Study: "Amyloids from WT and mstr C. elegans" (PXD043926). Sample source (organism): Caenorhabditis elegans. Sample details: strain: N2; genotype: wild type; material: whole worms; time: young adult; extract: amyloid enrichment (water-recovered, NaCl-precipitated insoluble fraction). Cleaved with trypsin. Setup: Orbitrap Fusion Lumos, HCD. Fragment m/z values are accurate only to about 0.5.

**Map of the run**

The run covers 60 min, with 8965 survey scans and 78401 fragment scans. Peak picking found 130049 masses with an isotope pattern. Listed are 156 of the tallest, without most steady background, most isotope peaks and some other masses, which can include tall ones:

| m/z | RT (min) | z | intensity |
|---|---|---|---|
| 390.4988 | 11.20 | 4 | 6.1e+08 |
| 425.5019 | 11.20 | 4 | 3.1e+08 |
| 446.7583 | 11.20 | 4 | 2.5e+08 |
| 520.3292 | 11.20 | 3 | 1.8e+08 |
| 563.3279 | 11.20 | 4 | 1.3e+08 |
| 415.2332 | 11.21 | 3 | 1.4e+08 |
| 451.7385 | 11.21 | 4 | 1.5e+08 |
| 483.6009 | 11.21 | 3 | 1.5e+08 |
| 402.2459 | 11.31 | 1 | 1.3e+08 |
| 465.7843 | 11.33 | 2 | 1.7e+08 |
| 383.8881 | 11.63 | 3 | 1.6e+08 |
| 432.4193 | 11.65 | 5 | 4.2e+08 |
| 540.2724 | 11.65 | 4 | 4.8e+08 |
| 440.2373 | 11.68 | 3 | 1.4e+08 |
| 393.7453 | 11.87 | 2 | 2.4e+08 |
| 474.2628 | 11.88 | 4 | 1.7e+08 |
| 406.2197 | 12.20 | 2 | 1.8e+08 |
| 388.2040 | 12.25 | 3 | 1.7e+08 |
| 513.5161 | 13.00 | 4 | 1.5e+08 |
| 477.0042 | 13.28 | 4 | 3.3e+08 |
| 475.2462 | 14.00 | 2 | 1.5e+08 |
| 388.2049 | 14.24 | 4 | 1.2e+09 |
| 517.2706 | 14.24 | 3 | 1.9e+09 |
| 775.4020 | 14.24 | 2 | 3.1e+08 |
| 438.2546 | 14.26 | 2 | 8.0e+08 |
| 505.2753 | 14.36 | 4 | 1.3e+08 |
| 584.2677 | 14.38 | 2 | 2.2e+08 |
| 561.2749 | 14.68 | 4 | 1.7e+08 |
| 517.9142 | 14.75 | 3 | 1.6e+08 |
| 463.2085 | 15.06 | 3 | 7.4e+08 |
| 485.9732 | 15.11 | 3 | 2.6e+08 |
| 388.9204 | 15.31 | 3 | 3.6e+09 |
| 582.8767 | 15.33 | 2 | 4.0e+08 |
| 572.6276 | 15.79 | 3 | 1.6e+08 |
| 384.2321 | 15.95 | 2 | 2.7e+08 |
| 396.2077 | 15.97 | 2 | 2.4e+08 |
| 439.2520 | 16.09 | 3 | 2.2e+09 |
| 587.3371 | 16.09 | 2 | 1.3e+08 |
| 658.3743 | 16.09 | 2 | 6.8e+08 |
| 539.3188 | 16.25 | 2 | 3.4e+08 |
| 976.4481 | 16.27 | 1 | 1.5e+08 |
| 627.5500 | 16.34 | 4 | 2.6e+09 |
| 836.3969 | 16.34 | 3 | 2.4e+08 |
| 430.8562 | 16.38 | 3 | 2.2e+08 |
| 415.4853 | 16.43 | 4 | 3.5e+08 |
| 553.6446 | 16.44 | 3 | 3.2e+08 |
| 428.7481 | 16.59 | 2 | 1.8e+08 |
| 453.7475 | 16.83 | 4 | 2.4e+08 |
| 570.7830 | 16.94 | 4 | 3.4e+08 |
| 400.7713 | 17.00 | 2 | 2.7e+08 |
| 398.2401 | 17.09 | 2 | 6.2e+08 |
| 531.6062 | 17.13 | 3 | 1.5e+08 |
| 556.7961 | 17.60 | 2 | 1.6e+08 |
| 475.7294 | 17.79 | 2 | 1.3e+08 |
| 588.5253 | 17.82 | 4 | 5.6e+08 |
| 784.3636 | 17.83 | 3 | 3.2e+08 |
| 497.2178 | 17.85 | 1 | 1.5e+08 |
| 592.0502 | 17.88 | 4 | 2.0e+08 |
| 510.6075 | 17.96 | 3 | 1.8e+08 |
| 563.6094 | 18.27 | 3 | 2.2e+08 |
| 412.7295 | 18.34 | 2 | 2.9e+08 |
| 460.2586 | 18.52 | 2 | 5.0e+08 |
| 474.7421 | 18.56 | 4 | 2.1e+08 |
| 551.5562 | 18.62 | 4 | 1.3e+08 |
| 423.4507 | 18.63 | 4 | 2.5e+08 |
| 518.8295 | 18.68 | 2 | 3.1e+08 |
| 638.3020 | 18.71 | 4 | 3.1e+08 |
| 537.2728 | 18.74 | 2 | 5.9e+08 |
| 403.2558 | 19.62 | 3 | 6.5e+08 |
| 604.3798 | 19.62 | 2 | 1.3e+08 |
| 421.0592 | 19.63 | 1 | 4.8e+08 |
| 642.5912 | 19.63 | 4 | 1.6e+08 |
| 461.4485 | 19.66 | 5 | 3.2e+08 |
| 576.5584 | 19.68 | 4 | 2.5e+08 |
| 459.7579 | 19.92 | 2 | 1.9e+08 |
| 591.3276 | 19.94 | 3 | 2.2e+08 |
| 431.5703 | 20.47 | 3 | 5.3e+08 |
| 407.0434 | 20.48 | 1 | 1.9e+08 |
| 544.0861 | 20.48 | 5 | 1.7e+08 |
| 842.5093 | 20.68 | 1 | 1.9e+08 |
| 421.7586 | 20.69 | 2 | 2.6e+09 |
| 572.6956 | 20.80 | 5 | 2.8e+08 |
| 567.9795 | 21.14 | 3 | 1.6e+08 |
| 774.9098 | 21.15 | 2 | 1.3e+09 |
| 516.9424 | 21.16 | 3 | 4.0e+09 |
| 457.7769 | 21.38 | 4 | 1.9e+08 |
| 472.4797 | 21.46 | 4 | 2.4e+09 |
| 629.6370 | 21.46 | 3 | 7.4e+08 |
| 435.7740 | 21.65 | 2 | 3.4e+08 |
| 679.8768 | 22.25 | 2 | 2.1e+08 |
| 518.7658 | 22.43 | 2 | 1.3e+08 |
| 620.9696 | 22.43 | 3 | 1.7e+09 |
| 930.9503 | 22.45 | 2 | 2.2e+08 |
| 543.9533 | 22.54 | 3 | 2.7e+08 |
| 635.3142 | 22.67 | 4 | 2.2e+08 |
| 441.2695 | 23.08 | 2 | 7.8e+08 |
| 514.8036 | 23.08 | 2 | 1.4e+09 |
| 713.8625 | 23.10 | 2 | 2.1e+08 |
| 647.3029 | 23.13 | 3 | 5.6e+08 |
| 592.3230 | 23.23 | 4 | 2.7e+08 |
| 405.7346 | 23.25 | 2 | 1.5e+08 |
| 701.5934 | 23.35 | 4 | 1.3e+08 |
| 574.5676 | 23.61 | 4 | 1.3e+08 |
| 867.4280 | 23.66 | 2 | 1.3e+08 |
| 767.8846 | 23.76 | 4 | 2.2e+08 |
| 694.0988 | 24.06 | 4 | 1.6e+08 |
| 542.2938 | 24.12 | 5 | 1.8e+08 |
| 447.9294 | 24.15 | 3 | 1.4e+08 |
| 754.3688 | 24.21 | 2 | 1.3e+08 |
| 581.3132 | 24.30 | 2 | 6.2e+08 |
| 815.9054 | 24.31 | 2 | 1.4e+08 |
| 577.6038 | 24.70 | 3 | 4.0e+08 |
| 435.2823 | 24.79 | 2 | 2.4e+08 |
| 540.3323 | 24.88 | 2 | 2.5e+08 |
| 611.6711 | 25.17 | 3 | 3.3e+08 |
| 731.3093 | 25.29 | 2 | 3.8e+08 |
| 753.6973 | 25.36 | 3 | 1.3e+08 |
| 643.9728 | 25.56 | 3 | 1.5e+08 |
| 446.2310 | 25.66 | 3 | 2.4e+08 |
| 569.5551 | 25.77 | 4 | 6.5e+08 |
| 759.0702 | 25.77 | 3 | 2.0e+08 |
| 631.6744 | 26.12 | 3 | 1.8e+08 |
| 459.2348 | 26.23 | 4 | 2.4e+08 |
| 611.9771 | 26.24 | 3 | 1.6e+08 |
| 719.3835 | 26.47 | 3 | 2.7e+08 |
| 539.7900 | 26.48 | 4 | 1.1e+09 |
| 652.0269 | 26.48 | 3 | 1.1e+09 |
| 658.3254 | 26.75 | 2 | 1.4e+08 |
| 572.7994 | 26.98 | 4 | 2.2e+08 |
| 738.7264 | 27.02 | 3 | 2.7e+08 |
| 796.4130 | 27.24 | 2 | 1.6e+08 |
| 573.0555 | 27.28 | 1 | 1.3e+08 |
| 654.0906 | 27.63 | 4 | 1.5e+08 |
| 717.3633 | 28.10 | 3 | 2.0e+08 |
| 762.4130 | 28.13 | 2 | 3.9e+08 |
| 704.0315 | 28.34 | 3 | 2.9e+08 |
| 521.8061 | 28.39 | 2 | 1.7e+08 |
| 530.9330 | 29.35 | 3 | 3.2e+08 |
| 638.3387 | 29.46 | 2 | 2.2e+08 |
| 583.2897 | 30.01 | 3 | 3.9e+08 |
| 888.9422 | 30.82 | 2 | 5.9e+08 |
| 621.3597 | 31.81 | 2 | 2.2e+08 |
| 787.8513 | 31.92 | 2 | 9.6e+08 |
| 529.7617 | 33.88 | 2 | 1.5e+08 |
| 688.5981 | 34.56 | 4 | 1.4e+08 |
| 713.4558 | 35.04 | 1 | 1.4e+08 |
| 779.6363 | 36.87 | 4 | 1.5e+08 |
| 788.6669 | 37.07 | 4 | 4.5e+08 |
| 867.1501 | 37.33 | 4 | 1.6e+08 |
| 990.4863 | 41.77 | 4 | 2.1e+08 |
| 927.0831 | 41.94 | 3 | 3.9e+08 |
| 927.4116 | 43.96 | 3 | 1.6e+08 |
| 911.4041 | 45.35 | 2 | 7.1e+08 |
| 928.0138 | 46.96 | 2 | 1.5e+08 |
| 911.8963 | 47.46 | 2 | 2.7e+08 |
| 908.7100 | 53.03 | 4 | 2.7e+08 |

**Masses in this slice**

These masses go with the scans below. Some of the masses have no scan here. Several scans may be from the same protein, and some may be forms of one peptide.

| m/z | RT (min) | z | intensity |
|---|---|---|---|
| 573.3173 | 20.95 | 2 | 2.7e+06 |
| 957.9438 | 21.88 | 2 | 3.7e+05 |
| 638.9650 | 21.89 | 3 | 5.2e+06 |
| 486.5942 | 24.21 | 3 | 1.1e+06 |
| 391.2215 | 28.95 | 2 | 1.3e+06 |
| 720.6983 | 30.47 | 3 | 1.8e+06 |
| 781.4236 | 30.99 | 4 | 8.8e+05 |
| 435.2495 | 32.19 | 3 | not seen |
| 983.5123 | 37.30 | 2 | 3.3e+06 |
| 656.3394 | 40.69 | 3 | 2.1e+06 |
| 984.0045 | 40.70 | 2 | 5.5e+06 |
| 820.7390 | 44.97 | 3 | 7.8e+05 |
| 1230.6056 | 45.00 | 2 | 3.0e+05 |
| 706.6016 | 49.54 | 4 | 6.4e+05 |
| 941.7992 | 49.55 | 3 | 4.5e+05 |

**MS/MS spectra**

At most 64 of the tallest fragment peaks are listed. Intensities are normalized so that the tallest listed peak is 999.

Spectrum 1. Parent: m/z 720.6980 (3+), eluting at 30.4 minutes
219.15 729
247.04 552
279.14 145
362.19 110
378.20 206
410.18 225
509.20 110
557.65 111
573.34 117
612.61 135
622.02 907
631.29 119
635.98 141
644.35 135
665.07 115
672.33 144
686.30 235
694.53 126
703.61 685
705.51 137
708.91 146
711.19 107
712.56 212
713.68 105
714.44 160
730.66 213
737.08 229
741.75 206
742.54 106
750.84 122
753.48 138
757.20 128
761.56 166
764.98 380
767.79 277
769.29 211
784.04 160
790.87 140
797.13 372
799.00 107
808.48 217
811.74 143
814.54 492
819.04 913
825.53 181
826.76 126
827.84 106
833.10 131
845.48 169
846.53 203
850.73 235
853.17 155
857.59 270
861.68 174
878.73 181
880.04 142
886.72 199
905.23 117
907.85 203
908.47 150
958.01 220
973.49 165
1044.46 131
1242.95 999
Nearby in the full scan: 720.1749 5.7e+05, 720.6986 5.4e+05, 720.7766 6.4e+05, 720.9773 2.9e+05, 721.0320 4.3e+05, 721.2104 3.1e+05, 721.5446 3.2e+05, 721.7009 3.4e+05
Top hit: VFVDYMYPTAQDVTNIRK, probability 99%
Matched peaks:
219.15 → a2
247.04 → b2
573.34 → y10^2
622.02 → y11^2
703.61 → y12^2
712.56 → y6-H2O
713.68 → y6-H2O M+1
730.66 → y6
769.29 → y13^2
845.48 → y7
850.73 → y14^2
1242.95 → y11

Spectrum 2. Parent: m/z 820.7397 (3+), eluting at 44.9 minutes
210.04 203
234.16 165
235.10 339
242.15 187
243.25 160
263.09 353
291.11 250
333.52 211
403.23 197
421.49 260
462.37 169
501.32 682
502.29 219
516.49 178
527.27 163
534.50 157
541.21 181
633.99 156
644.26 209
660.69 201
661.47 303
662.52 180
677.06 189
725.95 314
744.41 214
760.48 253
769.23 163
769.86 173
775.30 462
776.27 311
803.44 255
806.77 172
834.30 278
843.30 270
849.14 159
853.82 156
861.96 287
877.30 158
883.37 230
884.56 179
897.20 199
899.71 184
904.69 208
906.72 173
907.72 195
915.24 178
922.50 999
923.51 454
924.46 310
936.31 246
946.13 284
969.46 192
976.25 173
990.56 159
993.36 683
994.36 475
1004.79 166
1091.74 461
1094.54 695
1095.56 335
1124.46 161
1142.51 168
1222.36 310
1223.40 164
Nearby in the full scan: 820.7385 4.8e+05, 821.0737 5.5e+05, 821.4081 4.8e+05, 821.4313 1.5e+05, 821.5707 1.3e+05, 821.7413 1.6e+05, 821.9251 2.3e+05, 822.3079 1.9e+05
Top hit: VYGTIQNFPAFQTAFNC(+57.02)PLGSK, probability 99%
Matched peaks:
234.16 → y2
235.10 → a2
263.09 → b2
291.11 → y3
403.23 → b4-H2O
501.32 → y5
502.29 → y5 M+1
534.50 → b5
644.26 → b6-H2O or y6-NH3
661.47 → y6
769.86 → b14^2 or y14^2
775.30 → y7
843.30 → y15^2 or b15^2
922.50 → y8
993.36 → y9
994.36 → y9 M+1
1091.74 → b10
1094.54 → y10
1095.56 → y10 M+1
1222.36 → y11
1223.40 → y11 M+1

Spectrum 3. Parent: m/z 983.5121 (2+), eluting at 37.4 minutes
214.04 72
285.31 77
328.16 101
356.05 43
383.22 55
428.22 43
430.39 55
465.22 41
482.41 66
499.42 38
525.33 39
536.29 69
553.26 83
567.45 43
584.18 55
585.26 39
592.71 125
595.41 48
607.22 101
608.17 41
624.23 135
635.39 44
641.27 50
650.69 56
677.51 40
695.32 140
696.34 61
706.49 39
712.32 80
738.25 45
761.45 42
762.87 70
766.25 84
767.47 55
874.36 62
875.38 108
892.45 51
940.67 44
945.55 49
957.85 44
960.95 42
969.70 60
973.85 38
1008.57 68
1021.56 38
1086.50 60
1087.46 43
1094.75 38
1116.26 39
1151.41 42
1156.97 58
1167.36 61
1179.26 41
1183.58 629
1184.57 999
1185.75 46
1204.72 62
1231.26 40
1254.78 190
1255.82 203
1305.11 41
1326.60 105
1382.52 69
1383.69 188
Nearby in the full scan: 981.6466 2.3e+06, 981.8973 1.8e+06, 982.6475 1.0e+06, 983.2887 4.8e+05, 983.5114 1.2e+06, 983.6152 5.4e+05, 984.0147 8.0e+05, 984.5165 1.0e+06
Top hit: AAAAANNGAAPPDLSLMALAR, probability 99%
Matched peaks:
214.04 → b3
328.16 → a5
356.05 → b5
430.39 → y4
584.18 → b7
592.71 → y11^2
624.23 → b8-NH3
641.27 → b8
695.32 → b9-NH3
696.34 → b9-NH3 M+1
712.32 → b9
761.45 → y7
766.25 → b10-NH3
874.36 → y8
1086.50 → y10
1087.46 → y10 M+1
1183.58 → y11
1254.78 → y12

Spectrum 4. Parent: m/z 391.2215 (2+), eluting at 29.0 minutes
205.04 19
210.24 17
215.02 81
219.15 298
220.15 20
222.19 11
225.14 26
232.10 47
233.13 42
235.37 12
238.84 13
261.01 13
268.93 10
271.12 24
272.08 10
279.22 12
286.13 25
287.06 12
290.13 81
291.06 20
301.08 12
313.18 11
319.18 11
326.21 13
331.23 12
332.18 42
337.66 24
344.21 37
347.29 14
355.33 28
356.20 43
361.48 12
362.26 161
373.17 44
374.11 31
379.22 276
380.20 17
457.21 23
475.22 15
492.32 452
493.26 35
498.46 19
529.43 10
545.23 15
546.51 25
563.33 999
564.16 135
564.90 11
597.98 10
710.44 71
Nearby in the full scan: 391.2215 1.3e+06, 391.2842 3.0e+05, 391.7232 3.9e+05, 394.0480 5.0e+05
Top hit: AFALFGR, probability 99%
Matched peaks:
219.15 → b2
232.10 → y2
290.13 → b3
362.26 → y3-NH3
379.22 → y3
380.20 → y3 M+1
492.32 → y4
493.26 → y4 M+1
563.33 → y5
564.16 → y5 M+1
710.44 → y6

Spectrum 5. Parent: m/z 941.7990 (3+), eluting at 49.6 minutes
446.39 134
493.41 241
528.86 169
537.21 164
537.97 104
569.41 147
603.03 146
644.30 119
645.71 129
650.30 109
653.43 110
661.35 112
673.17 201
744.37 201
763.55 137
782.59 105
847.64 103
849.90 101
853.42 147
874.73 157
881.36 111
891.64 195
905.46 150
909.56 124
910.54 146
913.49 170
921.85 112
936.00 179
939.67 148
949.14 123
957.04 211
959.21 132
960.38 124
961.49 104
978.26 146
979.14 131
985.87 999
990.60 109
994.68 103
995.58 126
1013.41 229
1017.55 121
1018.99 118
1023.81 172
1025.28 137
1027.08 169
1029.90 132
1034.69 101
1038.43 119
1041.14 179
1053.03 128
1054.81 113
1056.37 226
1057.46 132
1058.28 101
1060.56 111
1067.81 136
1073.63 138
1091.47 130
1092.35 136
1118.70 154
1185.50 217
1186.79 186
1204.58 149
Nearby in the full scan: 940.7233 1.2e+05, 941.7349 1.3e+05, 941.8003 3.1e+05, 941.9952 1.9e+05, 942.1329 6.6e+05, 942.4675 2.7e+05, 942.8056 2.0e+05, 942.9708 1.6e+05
Top hit: HGGDDYVFSLLTGYLEAPAGVKVDDGK, probability 90%
Matched peaks:
446.39 → b8^2
603.03 → b11^2
653.43 → b12^2
661.35 → y6
744.37 → b7
763.55 → b14^2
936.00 → precursor-H2O^3
985.87 → y10
1091.47 → b10
1185.50 → y12
1204.58 → b11

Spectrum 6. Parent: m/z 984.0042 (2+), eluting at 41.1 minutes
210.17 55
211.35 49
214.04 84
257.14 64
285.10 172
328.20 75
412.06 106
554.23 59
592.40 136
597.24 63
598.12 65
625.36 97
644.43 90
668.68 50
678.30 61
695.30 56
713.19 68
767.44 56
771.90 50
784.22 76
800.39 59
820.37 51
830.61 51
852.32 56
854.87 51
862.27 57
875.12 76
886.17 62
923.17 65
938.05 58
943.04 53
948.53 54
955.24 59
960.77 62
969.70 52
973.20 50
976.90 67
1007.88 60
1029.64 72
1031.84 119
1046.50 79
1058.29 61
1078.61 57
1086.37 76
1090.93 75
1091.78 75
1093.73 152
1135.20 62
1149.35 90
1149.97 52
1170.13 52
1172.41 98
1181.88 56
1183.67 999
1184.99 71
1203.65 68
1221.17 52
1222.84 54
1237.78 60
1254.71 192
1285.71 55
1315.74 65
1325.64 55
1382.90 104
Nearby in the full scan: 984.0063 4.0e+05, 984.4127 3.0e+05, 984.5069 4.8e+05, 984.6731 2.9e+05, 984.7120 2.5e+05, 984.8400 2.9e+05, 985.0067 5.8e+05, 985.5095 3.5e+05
Against scan 3, the neutral mass is about 0.98 Da heavier. The peaks in common include that scan's b3, y11, y11^2 and y12.
Top hit: AAAAANN(+0.98)GAAPPDLSLMALAR, probability 60% / AAAAAN(+0.98)NGAAPPDLSLMALAR, probability 30%
Matched peaks under the best match:
214.04 → b3
257.14 → a4
285.10 → b4
328.20 → a5
412.06 → y4-H2O
592.40 → y11^2
625.36 → b8-NH3
695.30 → b9-H2O
713.19 → b9
784.22 → b10
948.53 → y20^2
1093.73 → b13
1183.67 → y11
1254.71 → y12
1325.64 → y13
1382.90 → y14

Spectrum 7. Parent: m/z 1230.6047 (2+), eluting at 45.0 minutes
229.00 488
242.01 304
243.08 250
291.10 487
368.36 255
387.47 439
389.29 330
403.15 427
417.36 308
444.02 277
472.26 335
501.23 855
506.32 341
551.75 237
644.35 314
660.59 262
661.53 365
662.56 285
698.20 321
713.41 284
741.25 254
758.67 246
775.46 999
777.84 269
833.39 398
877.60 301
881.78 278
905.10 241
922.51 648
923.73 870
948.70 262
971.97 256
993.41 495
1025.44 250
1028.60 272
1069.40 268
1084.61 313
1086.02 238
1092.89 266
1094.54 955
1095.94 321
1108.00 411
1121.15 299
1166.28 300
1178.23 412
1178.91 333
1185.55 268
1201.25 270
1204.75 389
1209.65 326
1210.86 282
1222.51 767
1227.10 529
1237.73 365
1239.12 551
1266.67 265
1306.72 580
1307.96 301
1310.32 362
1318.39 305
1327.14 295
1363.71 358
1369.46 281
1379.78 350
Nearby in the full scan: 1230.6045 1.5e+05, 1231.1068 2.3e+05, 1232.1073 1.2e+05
The same neutral mass as scan 2, in a different charge state and at about the same time. Recurring here: scan 2's y3, y5, y6, y7, y8, y9, y10 and y11.
Top hit: VYGTIQNFPAFQTAFNC(+57.02)PLGSK, probability 99%
Matched peaks:
291.10 → y3
403.15 → b4-H2O
501.23 → y5
661.53 → y6
775.46 → y7
922.51 → y8
993.41 → y9
1094.54 → y10
1222.51 → y11
1369.46 → y12

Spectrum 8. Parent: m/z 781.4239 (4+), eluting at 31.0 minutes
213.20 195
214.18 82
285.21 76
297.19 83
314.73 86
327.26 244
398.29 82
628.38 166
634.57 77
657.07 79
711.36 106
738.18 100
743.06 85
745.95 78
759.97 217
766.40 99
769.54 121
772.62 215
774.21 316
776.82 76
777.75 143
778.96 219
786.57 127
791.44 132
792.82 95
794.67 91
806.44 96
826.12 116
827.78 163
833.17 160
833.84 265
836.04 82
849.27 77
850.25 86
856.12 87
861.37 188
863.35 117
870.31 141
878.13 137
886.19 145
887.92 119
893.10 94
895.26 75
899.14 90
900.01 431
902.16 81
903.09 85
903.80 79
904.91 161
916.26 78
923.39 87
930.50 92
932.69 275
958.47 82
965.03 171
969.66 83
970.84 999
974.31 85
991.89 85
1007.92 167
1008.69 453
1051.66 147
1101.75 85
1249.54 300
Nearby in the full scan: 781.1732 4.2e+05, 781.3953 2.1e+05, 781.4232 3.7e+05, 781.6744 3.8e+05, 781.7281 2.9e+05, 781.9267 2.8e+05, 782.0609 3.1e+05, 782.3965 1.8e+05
Top hit: VLNVAQPAKVSPGTDKYNSYQQVVQLFK at M+1, probability 98%
Matched peaks:
213.20 → b2
327.26 → b3
398.29 → a4
634.57 → y5
776.82 → precursor-H2O^4
794.67 → b16-H2O^2
861.37 → y7
863.35 → b24^3
970.84 → y26^3
1007.92 → y17^2
1051.66 → y18^2
1249.54 → y22^2

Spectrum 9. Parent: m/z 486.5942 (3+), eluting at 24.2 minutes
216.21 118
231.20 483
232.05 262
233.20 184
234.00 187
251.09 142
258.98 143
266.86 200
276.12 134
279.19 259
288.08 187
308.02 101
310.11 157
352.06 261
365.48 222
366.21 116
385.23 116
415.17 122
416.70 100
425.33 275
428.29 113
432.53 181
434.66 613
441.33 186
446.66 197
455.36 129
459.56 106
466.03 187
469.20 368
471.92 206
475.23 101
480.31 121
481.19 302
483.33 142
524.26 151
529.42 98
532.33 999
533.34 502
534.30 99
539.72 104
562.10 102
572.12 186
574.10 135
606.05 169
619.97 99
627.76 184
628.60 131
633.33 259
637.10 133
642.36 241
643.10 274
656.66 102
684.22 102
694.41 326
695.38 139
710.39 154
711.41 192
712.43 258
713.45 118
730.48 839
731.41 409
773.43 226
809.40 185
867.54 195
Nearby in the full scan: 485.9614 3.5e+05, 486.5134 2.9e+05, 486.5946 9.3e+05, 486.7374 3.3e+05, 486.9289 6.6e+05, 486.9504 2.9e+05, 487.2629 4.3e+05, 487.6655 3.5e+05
Top hit: WEFKHPTPFLR, probability 90%
Matched peaks:
288.08 → y2 or a2
434.66 → y7^2
532.33 → y4
572.12 → y9^2
633.33 → y5
642.36 → b10^2
730.48 → y6
731.41 → y6 M+1
867.54 → y7

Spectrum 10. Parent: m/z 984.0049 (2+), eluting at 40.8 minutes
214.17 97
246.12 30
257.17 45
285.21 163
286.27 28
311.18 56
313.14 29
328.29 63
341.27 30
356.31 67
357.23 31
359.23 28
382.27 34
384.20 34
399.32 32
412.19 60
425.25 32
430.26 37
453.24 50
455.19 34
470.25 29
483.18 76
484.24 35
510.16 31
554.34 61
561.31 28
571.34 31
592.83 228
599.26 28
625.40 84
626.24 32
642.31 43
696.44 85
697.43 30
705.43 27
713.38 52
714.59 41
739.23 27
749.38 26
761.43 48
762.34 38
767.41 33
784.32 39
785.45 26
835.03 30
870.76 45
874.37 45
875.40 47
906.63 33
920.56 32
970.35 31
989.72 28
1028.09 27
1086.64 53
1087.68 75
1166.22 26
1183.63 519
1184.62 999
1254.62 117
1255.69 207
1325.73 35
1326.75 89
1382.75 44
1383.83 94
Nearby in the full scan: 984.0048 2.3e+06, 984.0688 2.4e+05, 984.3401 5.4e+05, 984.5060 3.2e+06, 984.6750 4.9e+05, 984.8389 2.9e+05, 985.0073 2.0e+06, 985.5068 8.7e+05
Against scan 3, this peptide measures about 0.99 Da heavier. The peaks in common include scan 3's b3, b5, y4, y7, y10, y11 and y12.
Top hit: AAAAANN(+0.98)GAAPPDLSLMALAR, probability 95%
Matched peaks:
214.17 → b3
246.12 → y2
257.17 → a4
285.21 → b4
328.29 → a5
341.27 → y3-H2O
356.31 → b5
359.23 → y3
430.26 → y4
453.24 → b6-NH3
470.25 → b6
561.31 → y5
625.40 → b8-NH3
626.24 → b8-NH3 M+1
642.31 → b8
696.44 → b9-NH3
697.43 → b9-NH3 M+1
713.38 → b9
761.43 → y7
767.41 → b10-NH3
784.32 → b10
989.72 → y9
1086.64 → y10
1183.63 → y11
1254.62 → y12
1325.73 → y13
1382.75 → y14

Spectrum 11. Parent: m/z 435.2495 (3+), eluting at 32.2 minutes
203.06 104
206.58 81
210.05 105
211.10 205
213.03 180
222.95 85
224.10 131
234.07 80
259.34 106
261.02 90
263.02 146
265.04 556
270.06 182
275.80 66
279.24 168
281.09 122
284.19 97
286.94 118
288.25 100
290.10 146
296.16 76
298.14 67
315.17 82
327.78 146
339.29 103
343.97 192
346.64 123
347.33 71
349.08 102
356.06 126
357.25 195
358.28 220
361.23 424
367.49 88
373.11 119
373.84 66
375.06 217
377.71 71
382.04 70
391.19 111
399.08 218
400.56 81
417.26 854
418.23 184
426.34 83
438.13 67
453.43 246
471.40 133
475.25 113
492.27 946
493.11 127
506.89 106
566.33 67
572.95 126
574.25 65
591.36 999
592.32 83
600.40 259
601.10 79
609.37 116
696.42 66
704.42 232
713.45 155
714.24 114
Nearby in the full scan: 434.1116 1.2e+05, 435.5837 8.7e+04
Top hit: NKPLFLVMWR, probability 99%
Matched peaks:
296.16 → y4^2
357.25 → b6^2
361.23 → y2
426.34 → y6^2
475.25 → y3-NH3
492.27 → y3
493.11 → y3 M+1
574.25 → y4-NH3
591.36 → y4
592.32 → y4 M+1
600.40 → b5
696.42 → b6-NH3
704.42 → y5
713.45 → b6

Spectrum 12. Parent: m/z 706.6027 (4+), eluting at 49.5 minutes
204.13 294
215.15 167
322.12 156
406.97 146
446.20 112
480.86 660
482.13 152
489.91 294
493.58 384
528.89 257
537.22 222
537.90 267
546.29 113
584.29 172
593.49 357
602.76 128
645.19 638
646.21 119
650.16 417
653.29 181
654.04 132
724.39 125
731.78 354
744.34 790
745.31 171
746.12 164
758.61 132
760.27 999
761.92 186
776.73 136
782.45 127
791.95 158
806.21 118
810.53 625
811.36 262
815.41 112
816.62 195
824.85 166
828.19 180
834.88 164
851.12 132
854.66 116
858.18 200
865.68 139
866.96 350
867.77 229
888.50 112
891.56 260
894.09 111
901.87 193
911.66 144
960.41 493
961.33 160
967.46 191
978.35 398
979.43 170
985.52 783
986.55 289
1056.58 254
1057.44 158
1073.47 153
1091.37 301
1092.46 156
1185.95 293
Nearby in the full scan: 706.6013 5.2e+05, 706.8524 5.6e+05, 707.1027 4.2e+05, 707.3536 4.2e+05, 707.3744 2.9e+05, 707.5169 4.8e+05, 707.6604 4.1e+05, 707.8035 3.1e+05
The same neutral mass as scan 5, in a different charge state and at about the same time. Recurring here: scan 5's b7, b8^2, b10, b11^2, b12^2 and y10.
Top hit: HGGDDYVFSLLTGYLEAPAGVKVDDGK, probability 99%
Matched peaks:
204.13 → y2
446.20 → b8^2
482.13 → b5
489.91 → b9^2
528.89 → y11^2
546.29 → b10^2
593.49 → y12^2
602.76 → b11^2
645.19 → b6
646.21 → b6 M+1
650.16 → y13^2
653.29 → b12^2
731.78 → y14^2
744.34 → b7
745.31 → b7 M+1
760.27 → y7 or y15^2
810.53 → y16^2
858.18 → y17-H2O^2 or y24^3
866.96 → y17^2
888.50 → y9
960.41 → b9-H2O
961.33 → b9-H2O M+1
967.46 → y10-H2O or y19^2
978.35 → b9
979.43 → b9 M+1
985.52 → y10
986.55 → y10 M+1
1056.58 → y11
1057.44 → y11 M+1
1091.37 → b10
1092.46 → b10 M+1

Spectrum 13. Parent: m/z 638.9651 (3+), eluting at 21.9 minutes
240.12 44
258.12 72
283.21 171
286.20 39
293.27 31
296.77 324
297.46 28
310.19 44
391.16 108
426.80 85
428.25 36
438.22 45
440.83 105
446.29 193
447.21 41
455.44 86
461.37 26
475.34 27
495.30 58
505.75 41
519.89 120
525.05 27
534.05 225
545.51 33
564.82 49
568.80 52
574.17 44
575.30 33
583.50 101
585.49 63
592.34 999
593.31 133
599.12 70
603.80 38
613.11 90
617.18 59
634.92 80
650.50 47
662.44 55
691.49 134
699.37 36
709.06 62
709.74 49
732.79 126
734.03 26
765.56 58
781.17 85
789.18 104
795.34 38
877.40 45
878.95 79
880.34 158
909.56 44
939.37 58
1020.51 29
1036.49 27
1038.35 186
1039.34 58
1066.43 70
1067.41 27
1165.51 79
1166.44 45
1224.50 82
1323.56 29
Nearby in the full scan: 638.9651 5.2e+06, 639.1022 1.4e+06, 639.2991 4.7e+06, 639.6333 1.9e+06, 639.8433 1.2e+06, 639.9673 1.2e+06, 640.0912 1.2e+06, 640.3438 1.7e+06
Top hit: SAPEQHC(+57.02)EVWVPGKYQ, probability 99%
Matched peaks:
296.77 → y5^2
310.19 → y2
438.22 → y3
519.89 → b9^2
592.34 → y5
593.31 → y5 M+1
613.11 → b10^2
650.50 → b6
662.44 → b11^2
691.49 → y6
877.40 → y7
878.95 → y14^2
939.37 → b8
1020.51 → b9-H2O
1038.35 → b9
1039.34 → b9 M+1
1224.50 → b10
1323.56 → b11

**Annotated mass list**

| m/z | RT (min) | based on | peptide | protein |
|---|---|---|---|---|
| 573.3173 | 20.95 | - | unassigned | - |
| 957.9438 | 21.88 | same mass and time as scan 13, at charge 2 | SAPEQHC(+57.02)EVWVPGKYQ | nep-17 |
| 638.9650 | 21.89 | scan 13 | SAPEQHC(+57.02)EVWVPGKYQ | nep-17 |
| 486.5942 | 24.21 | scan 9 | WEFKHPTPFLR | pars-1 |
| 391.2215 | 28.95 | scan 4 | AFALFGR | pars-1 |
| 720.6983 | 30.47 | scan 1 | VFVDYMYPTAQDVTNIRK | nep-17 |
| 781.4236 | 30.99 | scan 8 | VLNVAQPAKVSPGTDKYNSYQQVVQLFK at M+1 | nep-17 |
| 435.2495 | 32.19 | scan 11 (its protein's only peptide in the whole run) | NKPLFLVMWR | cec-5 (rests on one peptide) |
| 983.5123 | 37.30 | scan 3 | AAAAANNGAAPPDLSLMALAR | cyc-1 |
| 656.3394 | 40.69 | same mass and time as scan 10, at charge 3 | AAAAANN(+0.98)GAAPPDLSLMALAR | cyc-1 |
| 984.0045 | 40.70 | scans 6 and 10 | AAAAANN(+0.98)GAAPPDLSLMALAR | cyc-1 |
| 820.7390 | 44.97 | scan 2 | VYGTIQNFPAFQTAFNC(+57.02)PLGSK | nep-17 |
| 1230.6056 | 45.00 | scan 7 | VYGTIQNFPAFQTAFNC(+57.02)PLGSK | nep-17 |
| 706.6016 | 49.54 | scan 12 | HGGDDYVFSLLTGYLEAPAGVKVDDGK | cyc-1 |
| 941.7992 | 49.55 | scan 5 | HGGDDYVFSLLTGYLEAPAGVKVDDGK | cyc-1 |

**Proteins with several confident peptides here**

- Scans 1, 2, 7, 8 and 13: 4 peptides of Peptidase_M13_N domain-containing protein (nep-17, O45569). These scans cover residues 78-105, 1246-1263 and 1552-1589 of its 1589 residues.
- Scans 3, 5, 6, 10 and 12: 2 peptides of Cytochrome c domain-containing protein (cyc-1, Q18853). These scans cover residues 136-183 of its 285 residues.
- Scans 4 and 9: 2 peptides of proline--tRNA ligase (pars-1, Q22620). These scans cover residues 228-238 and 573-579 of its 581 residues.